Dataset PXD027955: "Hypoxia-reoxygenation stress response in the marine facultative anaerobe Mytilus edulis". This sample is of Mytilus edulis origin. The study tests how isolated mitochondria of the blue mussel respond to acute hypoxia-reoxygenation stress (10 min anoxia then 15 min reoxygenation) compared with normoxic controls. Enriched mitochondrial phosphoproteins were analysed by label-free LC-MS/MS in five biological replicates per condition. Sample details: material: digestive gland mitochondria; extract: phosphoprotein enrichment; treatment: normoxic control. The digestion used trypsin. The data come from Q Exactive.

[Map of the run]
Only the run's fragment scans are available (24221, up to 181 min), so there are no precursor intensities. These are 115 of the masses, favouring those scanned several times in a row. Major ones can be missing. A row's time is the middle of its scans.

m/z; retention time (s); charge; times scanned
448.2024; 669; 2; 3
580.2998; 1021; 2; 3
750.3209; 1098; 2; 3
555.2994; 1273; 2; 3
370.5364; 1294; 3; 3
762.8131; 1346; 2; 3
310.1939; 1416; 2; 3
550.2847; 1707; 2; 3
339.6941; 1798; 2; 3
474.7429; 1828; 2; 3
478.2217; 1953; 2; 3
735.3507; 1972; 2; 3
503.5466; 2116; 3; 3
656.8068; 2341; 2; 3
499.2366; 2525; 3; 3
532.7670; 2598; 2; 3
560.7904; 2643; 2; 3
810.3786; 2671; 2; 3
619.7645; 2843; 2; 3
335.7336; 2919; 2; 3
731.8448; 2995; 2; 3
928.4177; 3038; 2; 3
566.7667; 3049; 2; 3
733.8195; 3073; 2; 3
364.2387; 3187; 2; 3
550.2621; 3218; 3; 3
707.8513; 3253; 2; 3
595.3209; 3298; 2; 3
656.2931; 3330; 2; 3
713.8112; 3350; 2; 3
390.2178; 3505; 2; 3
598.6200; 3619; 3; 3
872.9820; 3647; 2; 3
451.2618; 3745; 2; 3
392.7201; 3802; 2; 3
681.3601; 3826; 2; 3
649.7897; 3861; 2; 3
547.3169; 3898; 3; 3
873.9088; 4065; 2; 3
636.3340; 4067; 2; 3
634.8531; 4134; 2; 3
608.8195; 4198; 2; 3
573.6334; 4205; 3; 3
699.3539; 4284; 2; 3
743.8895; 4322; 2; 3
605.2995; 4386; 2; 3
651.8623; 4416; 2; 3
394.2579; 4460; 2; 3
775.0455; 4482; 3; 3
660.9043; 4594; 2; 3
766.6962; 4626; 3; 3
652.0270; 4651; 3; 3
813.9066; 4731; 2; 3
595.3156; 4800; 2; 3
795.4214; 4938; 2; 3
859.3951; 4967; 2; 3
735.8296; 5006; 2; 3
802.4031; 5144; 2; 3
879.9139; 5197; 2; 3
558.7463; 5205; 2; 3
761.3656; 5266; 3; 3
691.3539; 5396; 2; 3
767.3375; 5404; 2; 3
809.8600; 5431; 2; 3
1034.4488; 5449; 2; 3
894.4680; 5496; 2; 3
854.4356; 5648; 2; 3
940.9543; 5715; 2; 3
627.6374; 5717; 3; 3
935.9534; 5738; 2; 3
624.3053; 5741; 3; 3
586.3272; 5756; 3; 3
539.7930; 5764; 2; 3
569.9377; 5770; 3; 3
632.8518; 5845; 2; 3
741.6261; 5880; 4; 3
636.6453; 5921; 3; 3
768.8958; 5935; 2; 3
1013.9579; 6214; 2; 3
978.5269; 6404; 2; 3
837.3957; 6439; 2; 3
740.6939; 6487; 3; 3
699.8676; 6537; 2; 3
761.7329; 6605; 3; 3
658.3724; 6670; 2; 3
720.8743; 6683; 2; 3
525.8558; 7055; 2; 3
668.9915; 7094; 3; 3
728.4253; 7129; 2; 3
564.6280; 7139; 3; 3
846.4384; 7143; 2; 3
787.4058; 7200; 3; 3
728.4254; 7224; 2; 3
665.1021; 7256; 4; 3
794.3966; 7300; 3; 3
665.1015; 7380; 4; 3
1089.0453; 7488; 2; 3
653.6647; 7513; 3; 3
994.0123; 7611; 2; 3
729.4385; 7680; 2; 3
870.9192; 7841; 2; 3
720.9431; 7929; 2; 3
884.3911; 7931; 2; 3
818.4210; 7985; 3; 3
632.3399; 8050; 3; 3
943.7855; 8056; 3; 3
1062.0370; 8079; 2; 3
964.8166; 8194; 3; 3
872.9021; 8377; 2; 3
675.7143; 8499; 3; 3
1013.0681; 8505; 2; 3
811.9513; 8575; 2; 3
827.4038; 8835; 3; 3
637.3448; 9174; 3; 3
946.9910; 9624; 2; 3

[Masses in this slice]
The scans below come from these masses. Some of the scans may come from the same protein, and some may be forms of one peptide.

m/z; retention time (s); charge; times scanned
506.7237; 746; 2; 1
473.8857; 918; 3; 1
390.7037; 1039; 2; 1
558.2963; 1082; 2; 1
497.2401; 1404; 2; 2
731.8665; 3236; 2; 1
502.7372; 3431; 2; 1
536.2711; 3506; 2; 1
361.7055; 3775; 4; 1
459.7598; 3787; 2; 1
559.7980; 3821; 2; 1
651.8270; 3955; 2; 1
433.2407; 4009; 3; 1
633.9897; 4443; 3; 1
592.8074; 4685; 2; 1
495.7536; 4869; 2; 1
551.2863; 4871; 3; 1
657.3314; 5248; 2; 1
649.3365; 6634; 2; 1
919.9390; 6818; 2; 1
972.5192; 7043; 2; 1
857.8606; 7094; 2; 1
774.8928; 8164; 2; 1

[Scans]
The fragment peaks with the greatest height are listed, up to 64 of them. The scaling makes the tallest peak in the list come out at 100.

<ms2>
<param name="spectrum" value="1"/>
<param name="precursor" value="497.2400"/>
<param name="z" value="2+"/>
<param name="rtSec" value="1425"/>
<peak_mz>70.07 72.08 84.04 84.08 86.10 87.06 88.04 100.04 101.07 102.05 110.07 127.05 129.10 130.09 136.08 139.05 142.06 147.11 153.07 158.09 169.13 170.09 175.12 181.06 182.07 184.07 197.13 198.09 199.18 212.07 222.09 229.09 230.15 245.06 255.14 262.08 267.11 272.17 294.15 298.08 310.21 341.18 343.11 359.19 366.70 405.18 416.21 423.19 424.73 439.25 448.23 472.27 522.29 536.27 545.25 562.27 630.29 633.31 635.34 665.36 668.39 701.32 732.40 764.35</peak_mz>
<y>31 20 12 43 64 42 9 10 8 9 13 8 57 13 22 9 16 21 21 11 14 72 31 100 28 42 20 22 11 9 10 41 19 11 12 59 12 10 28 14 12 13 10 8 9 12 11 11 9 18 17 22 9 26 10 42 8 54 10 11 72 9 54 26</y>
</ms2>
Shortlist: {"NM(ox)PVLEM(ox)K": "confident, 99%"}
Fragment assignments: [(668.39, "y6-CH4SO"), (86.10, "imm. L/I"), (262.08, "b2"), (129.10, "y1-H2O"), (732.40, "y6"), (84.08, "imm. K-NH3"), (87.06, "a1"), (70.07, "imm. P"), (294.15, "y2"), (536.27, "y4"), (198.09, "b2-CH4SO"), (472.27, "y4-CH4SO"), (147.11, "y1"), (72.08, "imm. V"), (230.15, "y2-CH4SO"), (439.25, "PVLE internal"), (130.09, "y1-NH3"), (405.18, "y3-H2O"), (310.21, "PVL internal"), (84.04, "imm. E-H2O"), (423.19, "y3"), (245.06, "b2-NH3"), (635.34, "y5"), (102.05, "imm. E"), (366.70, "y6++"), (359.19, "y3-CH4SO")]

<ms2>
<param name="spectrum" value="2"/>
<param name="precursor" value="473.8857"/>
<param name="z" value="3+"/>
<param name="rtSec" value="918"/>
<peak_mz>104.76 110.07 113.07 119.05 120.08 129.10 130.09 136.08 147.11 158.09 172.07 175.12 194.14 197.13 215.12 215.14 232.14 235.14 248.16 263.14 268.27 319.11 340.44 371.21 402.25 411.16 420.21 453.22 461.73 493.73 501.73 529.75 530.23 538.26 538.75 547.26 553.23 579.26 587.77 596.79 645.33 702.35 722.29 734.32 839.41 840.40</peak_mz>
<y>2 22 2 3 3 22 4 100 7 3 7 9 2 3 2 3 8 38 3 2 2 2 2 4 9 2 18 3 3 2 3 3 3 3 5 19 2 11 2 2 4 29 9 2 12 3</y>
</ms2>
Shortlist: {"YVGNM(ox)HGNEAVGR": "confident, 99%"}
Fragment assignments: [(136.08, "imm. Y"), (235.14, "a2"), (702.35, "y7"), (110.07, "imm. H"), (547.26, "y11-CH4SO++"), (420.21, "y8++"), (839.41, "y8"), (579.26, "y11++"), (175.12, "y1"), (402.25, "y4"), (232.14, "y2"), (172.07, "GN internal"), (645.33, "y6"), (461.73, "y9-CH4SO++"), (158.09, "y1-NH3"), (493.73, "y9++"), (263.14, "b2"), (319.11, "GNM(ox) internal"), (215.12, "y2-NH3")]

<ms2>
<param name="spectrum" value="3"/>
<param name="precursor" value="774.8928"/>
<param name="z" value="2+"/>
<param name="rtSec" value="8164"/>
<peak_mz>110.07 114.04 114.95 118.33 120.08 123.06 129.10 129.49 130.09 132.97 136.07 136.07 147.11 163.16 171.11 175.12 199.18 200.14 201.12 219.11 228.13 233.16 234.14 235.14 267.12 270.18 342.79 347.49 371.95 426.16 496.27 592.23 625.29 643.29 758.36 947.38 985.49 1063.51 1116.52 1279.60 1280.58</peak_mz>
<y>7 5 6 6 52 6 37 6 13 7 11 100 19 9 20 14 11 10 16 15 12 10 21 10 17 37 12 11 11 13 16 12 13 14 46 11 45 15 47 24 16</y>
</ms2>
Shortlist: {"LGVYMNIFDYVSK": "confident, 99%"}
Fragment assignments: [(136.07, "imm. Y"), (120.08, "imm. F"), (758.36, "y6"), (985.49, "y8"), (129.10, "y1-H2O"), (270.18, "b3"), (1279.60, "y10"), (234.14, "y2"), (171.11, "b2"), (147.11, "y1"), (496.27, "y4"), (426.16, "FDY internal"), (130.09, "y1-NH3"), (228.13, "NI internal"), (200.14, "NI-CO internal")]

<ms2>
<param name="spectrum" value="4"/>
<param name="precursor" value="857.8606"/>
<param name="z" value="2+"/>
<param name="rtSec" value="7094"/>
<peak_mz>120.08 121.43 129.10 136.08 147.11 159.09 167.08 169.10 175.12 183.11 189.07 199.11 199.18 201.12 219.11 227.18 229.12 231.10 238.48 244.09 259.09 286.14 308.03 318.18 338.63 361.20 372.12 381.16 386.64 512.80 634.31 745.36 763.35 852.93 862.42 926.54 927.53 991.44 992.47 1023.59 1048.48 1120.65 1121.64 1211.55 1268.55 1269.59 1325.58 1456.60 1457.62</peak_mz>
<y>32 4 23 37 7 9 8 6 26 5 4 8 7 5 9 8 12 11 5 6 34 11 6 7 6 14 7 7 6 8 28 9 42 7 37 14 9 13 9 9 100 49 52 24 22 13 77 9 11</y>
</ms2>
Shortlist: {"EEMGGYGEVESWWR": "confident, 99%"}
Fragment assignments: [(1048.48, "y8"), (1325.58, "y11"), (763.35, "y5"), (862.42, "y6"), (136.08, "imm. Y"), (259.09, "b2"), (634.31, "y4"), (175.12, "y1"), (1211.55, "y9"), (1268.55, "y10"), (361.20, "y2"), (229.12, "EV internal"), (231.10, "a2"), (286.14, "GEV internal"), (159.09, "imm. W"), (372.12, "b3-H2O"), (201.12, "EV-CO internal"), (189.07, "MG internal")]

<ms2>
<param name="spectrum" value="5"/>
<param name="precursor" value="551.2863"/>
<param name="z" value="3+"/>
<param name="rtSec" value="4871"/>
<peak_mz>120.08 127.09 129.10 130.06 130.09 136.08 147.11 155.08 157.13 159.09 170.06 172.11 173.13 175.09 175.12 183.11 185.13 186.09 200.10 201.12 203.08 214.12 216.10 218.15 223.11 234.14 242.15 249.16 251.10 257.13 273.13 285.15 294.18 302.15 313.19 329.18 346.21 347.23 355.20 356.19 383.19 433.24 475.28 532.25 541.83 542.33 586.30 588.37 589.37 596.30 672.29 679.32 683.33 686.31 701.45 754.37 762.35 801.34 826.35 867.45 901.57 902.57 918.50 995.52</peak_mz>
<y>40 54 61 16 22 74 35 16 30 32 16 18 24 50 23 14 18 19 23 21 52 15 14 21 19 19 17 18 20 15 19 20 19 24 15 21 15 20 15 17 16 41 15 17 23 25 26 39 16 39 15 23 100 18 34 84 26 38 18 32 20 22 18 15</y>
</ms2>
Shortlist: {"AMVVNAAQLASYSQAK": "confident, 99%"}
Fragment assignments: [(683.33, "y6"), (754.37, "y7"), (136.08, "imm. Y"), (129.10, "y1-H2O"), (203.08, "b2"), (175.09, "a2"), (433.24, "y4"), (596.30, "y5"), (147.11, "y1"), (867.45, "y8"), (586.30, "b6"), (302.15, "b3"), (130.09, "y1-NH3"), (329.18, "y3-NH3"), (201.12, "y2-NH3"), (218.15, "y2"), (285.15, "VNA internal"), (356.19, "VNAA internal"), (313.19, "VVN internal"), (346.21, "y3"), (995.52, "y9")]

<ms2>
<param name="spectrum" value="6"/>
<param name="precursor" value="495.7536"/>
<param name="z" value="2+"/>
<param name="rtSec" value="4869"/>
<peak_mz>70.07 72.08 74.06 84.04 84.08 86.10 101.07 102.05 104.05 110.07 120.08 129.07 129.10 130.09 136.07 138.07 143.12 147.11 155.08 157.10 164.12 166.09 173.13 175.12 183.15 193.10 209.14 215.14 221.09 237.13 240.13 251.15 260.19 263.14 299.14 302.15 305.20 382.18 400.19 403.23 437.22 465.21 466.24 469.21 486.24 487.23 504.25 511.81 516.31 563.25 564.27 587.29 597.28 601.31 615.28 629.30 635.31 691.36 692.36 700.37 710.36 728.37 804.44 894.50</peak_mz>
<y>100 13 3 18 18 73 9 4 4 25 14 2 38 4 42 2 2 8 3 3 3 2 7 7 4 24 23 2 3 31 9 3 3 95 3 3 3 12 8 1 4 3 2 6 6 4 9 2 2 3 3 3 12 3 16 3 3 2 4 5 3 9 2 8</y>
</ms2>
Shortlist: {"HVYSQLPF": "confident, 99%"}
Fragment assignments: [(70.07, "imm. P"), (263.14, "y2"), (86.10, "imm. L/I"), (136.07, "imm. Y"), (237.13, "b2"), (110.07, "imm. H"), (209.14, "a2"), (84.04, "imm. Q-NH3"), (615.28, "b5"), (120.08, "imm. F"), (72.08, "imm. V"), (597.28, "b5-H2O"), (382.18, "b3-H2O"), (728.37, "b6"), (101.07, "imm. Q"), (400.19, "b3"), (469.21, "b4-H2O"), (700.37, "a6"), (487.23, "b4"), (299.14, "b5-H2O++"), (710.36, "b6-H2O"), (587.29, "a5"), (166.09, "y1")]

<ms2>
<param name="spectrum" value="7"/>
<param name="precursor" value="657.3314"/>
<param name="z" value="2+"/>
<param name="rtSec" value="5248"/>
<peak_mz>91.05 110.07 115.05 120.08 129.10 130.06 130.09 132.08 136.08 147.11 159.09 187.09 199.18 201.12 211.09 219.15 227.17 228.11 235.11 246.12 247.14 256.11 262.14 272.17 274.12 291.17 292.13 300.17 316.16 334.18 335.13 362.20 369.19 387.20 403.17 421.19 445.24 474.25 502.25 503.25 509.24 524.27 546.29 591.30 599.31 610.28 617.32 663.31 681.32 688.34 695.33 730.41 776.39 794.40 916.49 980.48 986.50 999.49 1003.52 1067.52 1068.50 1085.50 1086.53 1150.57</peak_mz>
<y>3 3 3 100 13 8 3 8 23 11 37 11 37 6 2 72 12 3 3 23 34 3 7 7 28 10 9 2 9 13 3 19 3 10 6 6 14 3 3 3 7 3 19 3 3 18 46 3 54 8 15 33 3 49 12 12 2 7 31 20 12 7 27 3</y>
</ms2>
Shortlist: {"VFSWLATM(ox)AGSK": "confident, 99%"}
Fragment assignments: [(120.08, "imm. F"), (219.15, "a2"), (681.32, "y7"), (794.40, "y8"), (617.32, "y7-CH4SO"), (159.09, "imm. W"), (247.14, "b2"), (730.41, "y8-CH4SO"), (1003.52, "y10-CH4SO"), (274.12, "SW internal"), (246.12, "SW-CO internal"), (1067.52, "y10"), (362.20, "y4"), (546.29, "y6-CH4SO"), (610.28, "y6"), (445.24, "y5-CH4SO"), (129.10, "y1-H2O"), (334.18, "b3"), (916.49, "y9-CH4SO"), (980.48, "y9"), (147.11, "y1"), (291.17, "y3"), (387.20, "SWL internal"), (316.16, "b3-H2O"), (272.17, "WL-CO internal"), (509.24, "y5"), (403.17, "FSW-H2O internal"), (421.19, "FSW internal"), (130.09, "y1-NH3"), (663.31, "y7-H2O"), (235.11, "FS internal"), (256.11, "SW-H2O internal"), (369.19, "SWL-H2O internal"), (502.25, "b4-H2O"), (300.17, "WL internal")]

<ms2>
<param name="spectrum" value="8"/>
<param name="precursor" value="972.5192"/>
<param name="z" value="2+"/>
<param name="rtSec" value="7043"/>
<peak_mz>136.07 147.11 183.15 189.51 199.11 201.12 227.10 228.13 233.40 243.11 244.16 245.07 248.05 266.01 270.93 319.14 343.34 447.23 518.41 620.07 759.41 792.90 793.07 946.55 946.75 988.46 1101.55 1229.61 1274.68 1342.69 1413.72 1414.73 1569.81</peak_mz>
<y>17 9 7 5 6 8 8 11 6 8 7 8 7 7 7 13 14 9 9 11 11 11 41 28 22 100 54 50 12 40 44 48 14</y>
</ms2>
Shortlist: {"LGGFGVAIQLPESGELSGGR": "probable, 90%"}
Fragment assignments: [(988.46, "y10"), (1101.55, "y11"), (1229.61, "y12"), (1414.73, "y14 13C"), (1413.72, "y14"), (1342.69, "y13"), (1569.81, "y16"), (319.14, "GGFG internal"), (228.13, "b3"), (201.12, "LS internal"), (227.10, "PE internal"), (199.11, "PE-CO internal")]

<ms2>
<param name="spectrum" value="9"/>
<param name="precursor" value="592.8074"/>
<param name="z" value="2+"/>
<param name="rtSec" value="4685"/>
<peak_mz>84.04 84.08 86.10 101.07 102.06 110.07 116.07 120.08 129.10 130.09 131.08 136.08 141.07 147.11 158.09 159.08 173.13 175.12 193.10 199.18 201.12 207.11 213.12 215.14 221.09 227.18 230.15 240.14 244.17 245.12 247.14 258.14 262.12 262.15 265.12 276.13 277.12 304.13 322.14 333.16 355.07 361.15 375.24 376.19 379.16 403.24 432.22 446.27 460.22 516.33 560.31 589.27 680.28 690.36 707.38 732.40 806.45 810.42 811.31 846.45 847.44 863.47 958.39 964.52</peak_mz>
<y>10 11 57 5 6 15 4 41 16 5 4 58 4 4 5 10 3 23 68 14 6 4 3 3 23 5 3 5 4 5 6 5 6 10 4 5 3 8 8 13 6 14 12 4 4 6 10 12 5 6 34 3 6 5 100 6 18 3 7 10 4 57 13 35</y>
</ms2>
Shortlist: {"GYTGVFNAISR": "confident, 99%"}
Fragment assignments: [(707.38, "y6"), (193.10, "a2"), (136.08, "imm. Y"), (863.47, "y8"), (86.10, "imm. L/I"), (120.08, "imm. F"), (964.52, "y9"), (560.31, "y5"), (175.12, "y1"), (221.09, "b2"), (806.45, "y7"), (361.15, "b4-H2O"), (333.16, "FNA internal"), (446.27, "y4"), (375.24, "y3"), (262.15, "y2"), (432.22, "VFNA internal"), (846.45, "y8-NH3"), (159.08, "TG internal"), (322.14, "b3"), (304.13, "b3-H2O"), (201.12, "IS internal"), (247.14, "VF internal"), (262.12, "FN internal"), (460.22, "b5-H2O"), (258.14, "TGV internal"), (158.09, "y1-NH3"), (240.14, "TGV-H2O internal"), (245.12, "y2-NH3"), (690.36, "y6-NH3"), (141.07, "TG-H2O internal"), (379.16, "b4"), (265.12, "YT internal"), (131.08, "TG-CO internal"), (173.13, "IS-CO internal")]

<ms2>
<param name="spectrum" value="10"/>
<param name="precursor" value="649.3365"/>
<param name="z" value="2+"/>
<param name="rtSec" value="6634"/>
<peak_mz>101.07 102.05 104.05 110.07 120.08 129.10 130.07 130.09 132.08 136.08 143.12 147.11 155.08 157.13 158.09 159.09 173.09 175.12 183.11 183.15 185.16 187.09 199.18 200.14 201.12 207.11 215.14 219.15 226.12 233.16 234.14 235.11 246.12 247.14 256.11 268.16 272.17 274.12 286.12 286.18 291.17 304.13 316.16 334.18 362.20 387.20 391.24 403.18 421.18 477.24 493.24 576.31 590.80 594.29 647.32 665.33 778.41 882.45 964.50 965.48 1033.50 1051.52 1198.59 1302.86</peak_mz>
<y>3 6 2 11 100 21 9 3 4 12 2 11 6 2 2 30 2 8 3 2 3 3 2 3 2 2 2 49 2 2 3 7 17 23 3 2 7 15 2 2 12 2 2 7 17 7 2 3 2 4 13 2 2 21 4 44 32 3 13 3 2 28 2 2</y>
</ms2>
Compared with scan 7, the neutral mass is about 15.99 Da lighter. Recurring here: that scan's b2, b3, y1, y3 and y4. Shifted by that mass: scan 7's y5 to 493.24, y6 to 594.29, y7 to 665.33, y8 to 778.41, y9 to 964.50.
Shortlist: {"VFSWLATMAGSK": "confident, 99%"}
Fragment assignments: [(120.08, "imm. F"), (219.15, "a2"), (665.33, "y7"), (778.41, "y8"), (159.09, "imm. W"), (1051.52, "y10"), (247.14, "b2"), (129.10, "y1-H2O"), (594.29, "y6"), (246.12, "SW-CO internal"), (362.20, "y4"), (274.12, "SW internal"), (493.24, "y5"), (964.50, "y9"), (291.17, "y3"), (147.11, "y1"), (334.18, "b3"), (387.20, "SWL internal"), (235.11, "FS internal"), (155.08, "AT-H2O internal"), (647.32, "y7-H2O"), (130.09, "y1-NH3"), (234.14, "y2"), (403.18, "FSW-H2O internal"), (256.11, "SW-H2O internal"), (207.11, "FS-CO internal"), (316.16, "b3-H2O"), (268.16, "LAT-H2O internal"), (1198.59, "y11"), (104.05, "imm. M"), (421.18, "FSW internal"), (286.12, "ATM-H2O internal"), (286.18, "LAT internal"), (173.09, "AT internal"), (304.13, "ATM internal")]

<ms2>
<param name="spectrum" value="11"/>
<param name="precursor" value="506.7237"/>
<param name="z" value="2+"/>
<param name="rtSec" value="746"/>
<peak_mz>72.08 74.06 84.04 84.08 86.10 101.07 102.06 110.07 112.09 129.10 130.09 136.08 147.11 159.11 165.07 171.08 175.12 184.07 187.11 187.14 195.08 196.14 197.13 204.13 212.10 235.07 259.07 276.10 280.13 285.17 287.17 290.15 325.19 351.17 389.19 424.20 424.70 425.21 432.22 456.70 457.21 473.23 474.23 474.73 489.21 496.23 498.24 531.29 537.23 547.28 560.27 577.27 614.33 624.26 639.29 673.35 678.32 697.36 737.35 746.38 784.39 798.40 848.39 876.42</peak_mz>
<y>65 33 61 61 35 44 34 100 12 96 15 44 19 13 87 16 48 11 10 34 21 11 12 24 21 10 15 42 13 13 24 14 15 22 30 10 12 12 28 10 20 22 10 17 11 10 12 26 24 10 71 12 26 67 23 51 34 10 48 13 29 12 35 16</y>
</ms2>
Shortlist: {"M(ox)QLSGEM(ox)GK": "confident, 99%"}
Fragment assignments: [(129.10, "y1-H2O"), (560.27, "y6-CH4SO"), (624.26, "y6"), (84.04, "imm. E-H2O"), (84.08, "imm. K-NH3"), (673.35, "y7-CH4SO"), (737.35, "y7"), (101.07, "imm. Q"), (276.10, "b2"), (86.10, "imm. L/I"), (102.06, "imm. E"), (389.19, "b3"), (204.13, "y2"), (287.17, "y3-CH4SO"), (537.23, "y5"), (351.17, "y3"), (473.23, "y5-CH4SO"), (212.10, "b2-CH4SO"), (147.11, "y1"), (474.73, "parent-CH4SO++"), (259.07, "b2-NH3"), (130.09, "y1-NH3"), (325.19, "b3-CH4SO"), (187.11, "y2-NH3"), (424.20, "y8-H2O++")]

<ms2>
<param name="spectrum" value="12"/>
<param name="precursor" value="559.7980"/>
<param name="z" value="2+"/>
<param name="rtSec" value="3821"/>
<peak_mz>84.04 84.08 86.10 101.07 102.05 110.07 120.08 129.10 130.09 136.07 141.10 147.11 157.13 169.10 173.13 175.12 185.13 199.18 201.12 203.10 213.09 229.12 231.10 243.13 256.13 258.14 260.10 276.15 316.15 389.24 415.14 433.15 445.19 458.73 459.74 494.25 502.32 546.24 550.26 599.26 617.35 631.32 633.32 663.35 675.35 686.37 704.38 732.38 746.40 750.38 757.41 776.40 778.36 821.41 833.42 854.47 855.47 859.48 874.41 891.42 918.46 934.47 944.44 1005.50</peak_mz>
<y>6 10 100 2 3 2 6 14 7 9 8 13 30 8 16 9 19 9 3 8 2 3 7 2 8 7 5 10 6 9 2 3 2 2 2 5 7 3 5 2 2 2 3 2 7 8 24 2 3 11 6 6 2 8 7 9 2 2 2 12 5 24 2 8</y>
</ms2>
Shortlist: {"LATESDLLEK": "confident, 99%"}
Fragment assignments: [(86.10, "imm. L/I"), (157.13, "a2"), (934.47, "y8"), (704.38, "y6"), (185.13, "b2"), (129.10, "y1-H2O"), (147.11, "y1"), (84.08, "imm. K-NH3"), (276.15, "y2"), (389.24, "y3"), (203.10, "TE-CO internal"), (686.37, "y6-H2O"), (1005.50, "y9"), (130.09, "y1-NH3"), (258.14, "y2-H2O"), (231.10, "TE internal"), (502.32, "y4"), (833.42, "y7"), (84.04, "imm. E-H2O"), (316.15, "SDL internal"), (494.25, "y9-H2O++"), (433.15, "TESD internal"), (102.05, "imm. E"), (201.12, "DL-CO internal"), (229.12, "DL internal"), (445.19, "ESDL internal"), (458.73, "y8-H2O++"), (213.09, "TE-H2O internal"), (617.35, "y5"), (243.13, "LE internal"), (599.26, "b6-H2O")]

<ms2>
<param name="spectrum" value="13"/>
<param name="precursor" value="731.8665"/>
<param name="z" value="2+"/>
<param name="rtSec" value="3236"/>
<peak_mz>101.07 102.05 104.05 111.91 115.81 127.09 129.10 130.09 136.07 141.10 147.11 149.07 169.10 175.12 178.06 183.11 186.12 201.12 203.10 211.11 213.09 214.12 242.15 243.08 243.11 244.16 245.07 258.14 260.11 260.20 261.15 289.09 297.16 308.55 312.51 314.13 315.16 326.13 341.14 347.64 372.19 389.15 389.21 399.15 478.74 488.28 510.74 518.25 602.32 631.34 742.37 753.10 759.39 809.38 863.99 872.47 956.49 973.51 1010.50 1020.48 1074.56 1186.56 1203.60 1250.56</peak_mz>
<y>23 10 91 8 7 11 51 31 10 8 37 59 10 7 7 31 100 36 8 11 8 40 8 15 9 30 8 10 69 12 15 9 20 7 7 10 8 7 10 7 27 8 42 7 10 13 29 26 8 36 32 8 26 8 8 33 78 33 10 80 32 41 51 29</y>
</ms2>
Shortlist: {"MQETTLQLENQK": "confident, 99%"}
Fragment assignments: [(104.05, "imm. M"), (956.49, "y8-NH3"), (260.11, "b2"), (1203.60, "y10"), (129.10, "y1-H2O"), (389.21, "y3"), (147.11, "y1"), (631.34, "y5"), (872.47, "y7"), (973.51, "y8"), (742.37, "y6-NH3"), (1074.56, "y9"), (130.09, "y1-NH3"), (372.19, "y3-NH3"), (518.25, "y4"), (759.39, "y6"), (101.07, "imm. Q"), (243.08, "b2-NH3"), (102.05, "imm. E"), (258.14, "y2-NH3"), (243.11, "NQ internal"), (203.10, "TT internal"), (389.15, "b3"), (242.15, "LQ internal"), (602.32, "y10++")]

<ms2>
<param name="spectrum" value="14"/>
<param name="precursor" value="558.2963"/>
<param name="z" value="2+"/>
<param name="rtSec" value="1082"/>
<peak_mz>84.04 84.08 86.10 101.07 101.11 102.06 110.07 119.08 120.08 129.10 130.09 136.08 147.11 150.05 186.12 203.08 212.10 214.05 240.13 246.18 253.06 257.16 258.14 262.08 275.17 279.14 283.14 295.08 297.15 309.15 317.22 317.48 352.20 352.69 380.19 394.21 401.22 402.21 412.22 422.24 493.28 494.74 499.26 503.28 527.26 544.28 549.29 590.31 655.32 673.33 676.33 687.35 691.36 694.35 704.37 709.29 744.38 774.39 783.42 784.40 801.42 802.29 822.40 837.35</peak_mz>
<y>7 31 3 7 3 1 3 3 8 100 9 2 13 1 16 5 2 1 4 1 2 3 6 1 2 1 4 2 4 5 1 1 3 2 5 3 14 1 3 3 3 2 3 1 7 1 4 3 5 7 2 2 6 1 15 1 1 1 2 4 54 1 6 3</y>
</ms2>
Shortlist: {"EGKPPNAFQK": "confident, 99%"}
Fragment assignments: [(129.10, "y1-H2O"), (801.42, "y7"), (84.08, "imm. K-NH3"), (704.37, "y6"), (401.22, "y7++"), (147.11, "y1"), (130.09, "y1-NH3"), (120.08, "imm. F"), (527.26, "PPNAF internal"), (84.04, "imm. E-H2O"), (101.07, "imm. Q"), (258.14, "y2-NH3"), (309.15, "PPN internal"), (655.32, "PPNAFQ internal"), (380.19, "PPNA internal"), (784.40, "y7-NH3"), (297.15, "b3-H2O"), (549.29, "parent-H2O++"), (283.14, "PNA internal"), (412.22, "b4"), (101.11, "imm. K"), (422.24, "y3"), (493.28, "y4"), (394.21, "b4-H2O"), (257.16, "y2-H2O"), (687.35, "y6-NH3"), (352.69, "y6++"), (275.17, "y2"), (102.06, "a1"), (694.35, "b7")]
Another precursor seems to contribute: M(ox)M(ox)MTSGEAVK (2+), giving y2 246.18, b2 295.08, y3 317.22, y5 503.28, y6 590.31, y7 691.36, y8 822.40

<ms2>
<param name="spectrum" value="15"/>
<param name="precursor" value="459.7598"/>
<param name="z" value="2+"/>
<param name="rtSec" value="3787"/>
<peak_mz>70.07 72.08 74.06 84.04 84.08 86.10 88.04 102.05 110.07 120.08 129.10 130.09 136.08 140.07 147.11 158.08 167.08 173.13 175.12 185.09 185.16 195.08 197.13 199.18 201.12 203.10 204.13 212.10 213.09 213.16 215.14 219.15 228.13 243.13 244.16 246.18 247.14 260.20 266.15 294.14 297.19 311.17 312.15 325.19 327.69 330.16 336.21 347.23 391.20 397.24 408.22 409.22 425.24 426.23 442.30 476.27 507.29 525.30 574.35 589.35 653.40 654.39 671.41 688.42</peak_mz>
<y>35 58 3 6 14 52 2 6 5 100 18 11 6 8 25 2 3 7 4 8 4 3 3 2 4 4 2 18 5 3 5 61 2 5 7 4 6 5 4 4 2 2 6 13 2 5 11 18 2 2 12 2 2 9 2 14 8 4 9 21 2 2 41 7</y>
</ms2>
Shortlist: {"ETVLESIK": "confident, 99%"}
Fragment assignments: [(72.08, "imm. V"), (86.10, "imm. L/I"), (147.11, "y1"), (589.35, "y5"), (347.23, "y3"), (129.10, "y1-H2O"), (84.08, "imm. K-NH3"), (476.27, "y4"), (130.09, "y1-NH3"), (688.42, "y6"), (173.13, "TV-CO internal"), (312.15, "b3-H2O"), (84.04, "imm. E-H2O"), (102.05, "a1"), (213.09, "b2-H2O"), (330.16, "b3"), (243.13, "LE internal"), (260.20, "y2"), (215.14, "LE-CO internal"), (203.10, "a2"), (201.12, "TV internal"), (185.16, "VL-CO internal"), (74.06, "imm. T"), (213.16, "VL internal"), (425.24, "b4-H2O")]

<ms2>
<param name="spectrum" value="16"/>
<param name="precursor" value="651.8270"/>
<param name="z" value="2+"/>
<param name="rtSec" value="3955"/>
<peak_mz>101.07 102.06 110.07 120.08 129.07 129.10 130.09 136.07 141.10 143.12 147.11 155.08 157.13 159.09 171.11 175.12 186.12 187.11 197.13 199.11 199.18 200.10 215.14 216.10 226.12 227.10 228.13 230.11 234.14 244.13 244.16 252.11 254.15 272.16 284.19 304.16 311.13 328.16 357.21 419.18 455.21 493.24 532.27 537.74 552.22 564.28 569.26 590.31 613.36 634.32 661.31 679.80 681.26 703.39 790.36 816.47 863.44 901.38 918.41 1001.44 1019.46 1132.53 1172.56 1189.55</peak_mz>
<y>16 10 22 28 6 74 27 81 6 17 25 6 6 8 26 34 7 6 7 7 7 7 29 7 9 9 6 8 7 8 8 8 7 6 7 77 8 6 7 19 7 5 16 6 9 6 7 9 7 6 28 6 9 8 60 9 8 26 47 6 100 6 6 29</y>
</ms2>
Shortlist: {"IGITQEEIDER": "confident, 99%"}
Fragment assignments: [(1019.46, "y8"), (304.16, "y2"), (790.36, "y6"), (918.41, "y7"), (175.12, "y1"), (215.14, "IT internal"), (1189.55, "y10"), (661.31, "y5"), (171.11, "b2"), (901.38, "y7-NH3"), (419.18, "y3"), (143.12, "a2"), (532.27, "y4"), (101.07, "imm. Q"), (102.06, "imm. E"), (230.11, "TQ internal"), (284.19, "b3"), (197.13, "IT-H2O internal"), (1001.44, "y8-H2O"), (1132.53, "y9"), (1172.56, "y10-NH3")]

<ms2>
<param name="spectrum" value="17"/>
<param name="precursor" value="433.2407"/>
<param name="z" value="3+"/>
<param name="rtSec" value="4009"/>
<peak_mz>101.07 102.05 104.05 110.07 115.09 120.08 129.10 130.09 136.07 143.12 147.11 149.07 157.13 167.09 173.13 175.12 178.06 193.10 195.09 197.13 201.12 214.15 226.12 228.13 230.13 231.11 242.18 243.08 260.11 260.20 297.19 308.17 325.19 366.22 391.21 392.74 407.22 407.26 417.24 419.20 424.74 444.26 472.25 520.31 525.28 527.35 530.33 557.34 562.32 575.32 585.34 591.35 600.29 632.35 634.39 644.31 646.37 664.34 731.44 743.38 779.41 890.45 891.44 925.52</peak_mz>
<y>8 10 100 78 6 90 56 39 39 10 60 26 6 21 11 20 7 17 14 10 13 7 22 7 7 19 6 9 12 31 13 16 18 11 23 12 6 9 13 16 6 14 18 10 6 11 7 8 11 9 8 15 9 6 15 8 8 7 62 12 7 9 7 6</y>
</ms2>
Shortlist: {"MQLGHPGAVFLK": "confident, 99%"}
Fragment assignments: [(104.05, "imm. M"), (120.08, "imm. F"), (110.07, "imm. H"), (731.44, "y7"), (147.11, "y1"), (129.10, "y1-H2O"), (130.09, "y1-NH3"), (260.20, "y2"), (226.12, "PGA internal"), (167.09, "GH-CO internal"), (325.19, "PGAV internal"), (472.25, "PGAVF internal"), (308.17, "LGH internal"), (634.39, "y6"), (195.09, "GH internal"), (260.11, "b2"), (366.22, "y7++"), (243.08, "b2-NH3"), (575.32, "y11-NH3++"), (407.26, "y3"), (101.07, "imm. Q"), (585.34, "PGAVFL internal"), (891.44, "b9"), (228.13, "GAV internal"), (242.18, "y2-H2O"), (925.52, "y9")]

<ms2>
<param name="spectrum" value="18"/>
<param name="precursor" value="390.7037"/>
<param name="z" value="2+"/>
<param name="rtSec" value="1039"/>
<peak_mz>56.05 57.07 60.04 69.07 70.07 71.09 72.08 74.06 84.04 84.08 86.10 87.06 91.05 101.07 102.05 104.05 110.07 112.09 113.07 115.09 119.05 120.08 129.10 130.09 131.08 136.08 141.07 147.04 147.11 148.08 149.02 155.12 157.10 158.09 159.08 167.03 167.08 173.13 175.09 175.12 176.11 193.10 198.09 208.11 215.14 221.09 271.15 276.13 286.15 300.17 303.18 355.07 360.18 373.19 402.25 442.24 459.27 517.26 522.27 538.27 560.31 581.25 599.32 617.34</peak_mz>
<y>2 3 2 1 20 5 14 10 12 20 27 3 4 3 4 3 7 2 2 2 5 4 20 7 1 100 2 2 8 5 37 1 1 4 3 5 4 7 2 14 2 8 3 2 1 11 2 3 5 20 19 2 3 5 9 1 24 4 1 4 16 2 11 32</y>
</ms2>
Shortlist: {"YGTGVGAR": "confident, 99%"}
Fragment assignments: [(136.08, "imm. Y"), (617.34, "y7"), (459.27, "y5"), (300.17, "y7-H2O++"), (129.10, "GV-CO internal"), (303.18, "y3"), (560.31, "y6"), (72.08, "imm. V"), (175.12, "y1"), (221.09, "b2"), (599.32, "y7-H2O"), (74.06, "imm. T"), (402.25, "y4"), (193.10, "a2"), (286.15, "y3-NH3"), (158.09, "y1-NH3"), (159.08, "GT internal"), (112.09, "imm. R-NH3"), (141.07, "GT-H2O internal"), (157.10, "GV internal"), (442.24, "y5-NH3"), (131.08, "GT-CO internal")]

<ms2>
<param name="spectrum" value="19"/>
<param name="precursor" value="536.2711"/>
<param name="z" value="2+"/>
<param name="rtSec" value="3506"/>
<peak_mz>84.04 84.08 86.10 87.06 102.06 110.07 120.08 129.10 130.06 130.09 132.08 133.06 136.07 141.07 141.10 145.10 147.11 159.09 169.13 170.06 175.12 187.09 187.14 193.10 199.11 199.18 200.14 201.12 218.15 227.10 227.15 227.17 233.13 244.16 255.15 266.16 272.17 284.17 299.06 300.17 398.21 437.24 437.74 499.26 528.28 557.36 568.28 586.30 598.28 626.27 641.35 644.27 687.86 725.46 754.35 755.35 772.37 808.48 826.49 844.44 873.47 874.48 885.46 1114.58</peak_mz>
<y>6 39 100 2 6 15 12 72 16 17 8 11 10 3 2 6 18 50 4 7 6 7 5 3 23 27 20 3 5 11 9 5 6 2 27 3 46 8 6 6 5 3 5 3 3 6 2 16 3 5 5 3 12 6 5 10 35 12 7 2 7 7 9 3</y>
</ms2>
Shortlist: {"WLWSTNHK": "confident, 99%"}
Fragment assignments: [(86.10, "imm. L/I"), (129.10, "y1-H2O"), (159.09, "imm. W"), (272.17, "a2"), (84.08, "imm. K-NH3"), (772.37, "y6"), (147.11, "y1"), (130.09, "y1-NH3"), (586.30, "y5"), (110.07, "imm. H"), (755.35, "y6-NH3"), (885.46, "y7"), (284.17, "y2"), (300.17, "b2"), (398.21, "y3"), (754.35, "y6-H2O"), (266.16, "y2-H2O"), (499.26, "y4"), (87.06, "imm. N"), (568.28, "y5-H2O")]

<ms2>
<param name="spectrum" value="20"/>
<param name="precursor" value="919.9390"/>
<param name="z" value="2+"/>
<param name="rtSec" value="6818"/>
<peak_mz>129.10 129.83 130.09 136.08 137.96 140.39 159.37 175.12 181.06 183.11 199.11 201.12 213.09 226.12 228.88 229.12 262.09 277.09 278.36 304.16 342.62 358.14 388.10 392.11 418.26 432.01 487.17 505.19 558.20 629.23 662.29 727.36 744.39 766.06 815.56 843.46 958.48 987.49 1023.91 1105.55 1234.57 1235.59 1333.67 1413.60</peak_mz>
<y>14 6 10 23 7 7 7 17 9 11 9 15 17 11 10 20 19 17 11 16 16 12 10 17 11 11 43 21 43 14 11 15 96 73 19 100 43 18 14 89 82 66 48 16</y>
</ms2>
Shortlist: {"LDEM(ox)VEFDVPTLEER picked at isotope +1": "probable, 90%"}
Fragment assignments: [(843.46, "y7"), (744.39, "y6"), (1105.55, "y9"), (1234.57, "y10"), (1333.67, "y11"), (958.48, "y8"), (505.19, "b4"), (229.12, "b2"), (392.11, "DEM(ox) internal"), (277.09, "EM(ox) internal"), (175.12, "y1"), (304.16, "y2"), (201.12, "a2"), (727.36, "y6-NH3"), (199.11, "PT internal")]

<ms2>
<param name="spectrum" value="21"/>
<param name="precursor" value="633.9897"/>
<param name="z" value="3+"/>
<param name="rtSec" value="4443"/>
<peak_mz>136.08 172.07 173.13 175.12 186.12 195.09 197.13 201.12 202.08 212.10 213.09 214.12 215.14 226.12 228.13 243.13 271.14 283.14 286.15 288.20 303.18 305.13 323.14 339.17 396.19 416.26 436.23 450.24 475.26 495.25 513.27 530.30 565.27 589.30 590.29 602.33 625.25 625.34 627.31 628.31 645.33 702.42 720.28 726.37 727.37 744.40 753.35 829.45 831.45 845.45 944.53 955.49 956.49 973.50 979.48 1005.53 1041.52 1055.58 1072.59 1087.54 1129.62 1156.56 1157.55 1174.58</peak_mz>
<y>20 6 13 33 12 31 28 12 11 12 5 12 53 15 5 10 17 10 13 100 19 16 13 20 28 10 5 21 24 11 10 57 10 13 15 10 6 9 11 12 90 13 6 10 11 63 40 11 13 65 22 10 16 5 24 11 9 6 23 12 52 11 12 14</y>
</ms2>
Shortlist: {"EINGVNVSNQTVDNLQR": "confident, 99%"}
Fragment assignments: [(645.33, "y5"), (845.45, "y7"), (744.40, "y6"), (530.30, "y4"), (215.14, "a2"), (175.12, "y1"), (396.19, "b4-H2O"), (339.17, "b3-H2O"), (303.18, "y2"), (271.14, "NGV internal"), (956.49, "y8-NH3"), (1174.58, "y10"), (173.13, "TV-CO internal"), (286.15, "y2-NH3"), (201.12, "TV internal"), (1087.54, "y9"), (214.12, "VN internal"), (1157.55, "y10-NH3"), (186.12, "VN-CO internal"), (628.31, "parent-NH3+++"), (1156.56, "b11"), (202.08, "SN internal"), (495.25, "b5-H2O"), (627.31, "b6"), (727.37, "y6-NH3"), (726.37, "b7"), (416.26, "y3"), (955.49, "y8-H2O"), (243.13, "b2"), (172.07, "NG internal"), (228.13, "IN internal"), (973.50, "y8")]

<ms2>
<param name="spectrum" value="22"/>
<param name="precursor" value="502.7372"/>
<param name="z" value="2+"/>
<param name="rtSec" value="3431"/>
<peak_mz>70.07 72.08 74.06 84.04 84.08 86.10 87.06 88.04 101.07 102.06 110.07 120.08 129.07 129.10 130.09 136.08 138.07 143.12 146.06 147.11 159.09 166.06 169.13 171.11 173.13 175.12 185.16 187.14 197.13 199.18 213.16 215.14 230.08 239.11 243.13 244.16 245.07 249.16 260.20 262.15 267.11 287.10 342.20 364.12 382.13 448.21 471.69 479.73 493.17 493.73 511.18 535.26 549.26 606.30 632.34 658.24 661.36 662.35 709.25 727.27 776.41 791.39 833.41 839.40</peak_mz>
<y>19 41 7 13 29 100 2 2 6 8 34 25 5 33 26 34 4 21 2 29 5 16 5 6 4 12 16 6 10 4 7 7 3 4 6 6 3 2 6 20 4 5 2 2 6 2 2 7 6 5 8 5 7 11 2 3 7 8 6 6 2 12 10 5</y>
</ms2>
Shortlist: {"HDEEFISK": "possible, 55%", "HDEEVFTK": "unlikely, 35%"}
Fragment assignments (first sequence): [(86.10, "imm. L/I"), (110.07, "imm. H"), (129.10, "y1-H2O"), (147.11, "y1"), (84.08, "imm. K-NH3"), (130.09, "y1-NH3"), (120.08, "imm. F"), (84.04, "imm. E-H2O"), (511.18, "b4"), (102.06, "imm. E"), (382.13, "b3"), (493.17, "b4-H2O"), (493.73, "parent-H2O++"), (658.24, "b5"), (88.04, "imm. D"), (364.12, "b3-H2O")]

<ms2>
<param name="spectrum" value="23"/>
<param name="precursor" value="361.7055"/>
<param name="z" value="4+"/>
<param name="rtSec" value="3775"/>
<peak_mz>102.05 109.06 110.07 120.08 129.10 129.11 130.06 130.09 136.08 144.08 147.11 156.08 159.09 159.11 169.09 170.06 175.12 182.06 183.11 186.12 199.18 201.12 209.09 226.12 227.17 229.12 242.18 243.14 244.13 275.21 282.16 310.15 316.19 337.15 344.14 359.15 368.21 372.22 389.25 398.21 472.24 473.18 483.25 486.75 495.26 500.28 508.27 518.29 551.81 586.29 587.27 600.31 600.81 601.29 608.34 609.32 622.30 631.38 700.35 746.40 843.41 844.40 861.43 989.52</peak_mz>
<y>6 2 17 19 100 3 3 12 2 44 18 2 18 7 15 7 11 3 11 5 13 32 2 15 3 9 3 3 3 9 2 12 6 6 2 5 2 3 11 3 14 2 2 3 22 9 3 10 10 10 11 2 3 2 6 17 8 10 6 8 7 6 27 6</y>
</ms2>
Shortlist: {"ILDLKDDLENKK": "confident, 99%"}
Fragment assignments: [(129.10, "y1-H2O"), (861.43, "y7"), (495.26, "y8++"), (147.11, "y1"), (609.32, "y10++"), (472.24, "DLKD internal"), (199.18, "a2"), (130.09, "y1-NH3"), (389.25, "y3"), (551.81, "y9++"), (518.29, "y4"), (631.38, "y5"), (500.28, "y4-H2O"), (275.21, "y2"), (746.40, "y6"), (843.41, "y7-H2O"), (844.40, "y7-NH3"), (316.19, "y5++"), (102.05, "imm. E"), (989.52, "y8"), (359.15, "KDD internal"), (227.17, "b2"), (486.75, "y8-NH3++"), (600.81, "y10-NH3++"), (372.22, "y3-NH3"), (398.21, "b7-H2O++"), (600.31, "y10-H2O++"), (344.14, "DDL internal"), (473.18, "DDLE internal"), (368.21, "y9+++")]

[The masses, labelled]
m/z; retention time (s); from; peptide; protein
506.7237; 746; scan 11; M(ox)QLSGEM(ox)GK; Mitochondrial 2-oxoglutarate/malate carrier protein (A0A8S3S3E6)
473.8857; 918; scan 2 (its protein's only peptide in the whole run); YVGNM(ox)HGNEAVGR; CPM (A0A8S3PYF5) (rests on one peptide)
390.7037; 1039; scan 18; YGTGVGAR; ATAD3A_B (A0A8S3TS71)
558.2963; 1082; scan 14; EGKPPNAFQK; Mitochondrial 2-oxoglutarate/malate carrier protein (A0A8S3S3E6)
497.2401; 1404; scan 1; NM(ox)PVLEM(ox)K; COI
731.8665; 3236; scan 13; MQETTLQLENQK; ATAD3A_B (A0A8S3TS71)
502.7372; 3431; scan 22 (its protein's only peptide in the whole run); HDEEFISK (uncertain); Uncharacterized protein (A0A8S3TBF7), if the peptide is right (rests on one peptide)
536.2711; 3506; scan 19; WLWSTNHK; COI
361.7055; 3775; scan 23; ILDLKDDLENKK; PPP1R16A (A0A8S3VCF6)
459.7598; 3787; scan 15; ETVLESIK; ATAD3A_B (A0A8S3TS71)
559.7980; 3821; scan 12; LATESDLLEK; Peripheral plasma membrane protein CASK (A0A8S3TPR1)
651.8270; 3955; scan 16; IGITQEEIDER; PPP1R16A (A0A8S3VCF6)
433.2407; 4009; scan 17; MQLGHPGAVFLK; COI
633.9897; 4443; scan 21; EINGVNVSNQTVDNLQR; Peripheral plasma membrane protein CASK (A0A8S3TPR1)
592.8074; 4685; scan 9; GYTGVFNAISR; Mitochondrial 2-oxoglutarate/malate carrier protein (A0A8S3S3E6)
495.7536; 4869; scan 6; HVYSQLPF; COI
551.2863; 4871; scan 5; AMVVNAAQLASYSQAK; Mitochondrial 2-oxoglutarate/malate carrier protein (A0A8S3S3E6)
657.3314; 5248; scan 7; VFSWLATM(ox)AGSK; COI
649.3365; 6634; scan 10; VFSWLATMAGSK; COI
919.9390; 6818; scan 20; LDEM(ox)VEFDVPTLEER picked at isotope +1; ATAD3A_B (A0A8S3TS71)
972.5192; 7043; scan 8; LGGFGVAIQLPESGELSGGR; Peripheral plasma membrane protein CASK (A0A8S3TPR1)
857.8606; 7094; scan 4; EEMGGYGEVESWWR; COI
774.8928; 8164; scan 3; LGVYMNIFDYVSK; Mitochondrial 2-oxoglutarate/malate carrier protein (A0A8S3S3E6)

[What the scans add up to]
- Scans 1, 4, 6, 7, 10, 17 and 19: 6 peptides of Cytochrome c oxidase subunit 1 (COI, P41774). These scans cover residues 8-21, 23-30, 56-67, 188-195, 338-349 and 524-531 of its 551 residues.
- Scans 3, 5, 9, 11 and 14: 5 peptides of Mitochondrial 2-oxoglutarate/malate carrier protein (MEDL_28930, A0A8S3S3E6). These scans cover residues 37-45, 87-99, 102-111, 149-159 and 180-195 of its 306 residues.
- Scans 8, 12 and 21: 3 peptides of Peripheral plasma membrane protein CASK (MEDL_45082, A0A8S3TPR1). These scans cover residues 208-227, 578-594 and 836-845 of its 887 residues.
- Scans 13, 15, 18 and 20: 4 peptides of ATAD3A_B (MEDL_49140, A0A8S3TS71). These scans cover residues 75-86, 215-222, 261-268 and 462-476 of its 815 residues.
- Scans 16 and 23: 2 peptides of PPP1R16A (MEDL_64083, A0A8S3VCF6). These scans cover residues 183-193 and 304-315 of its 578 residues.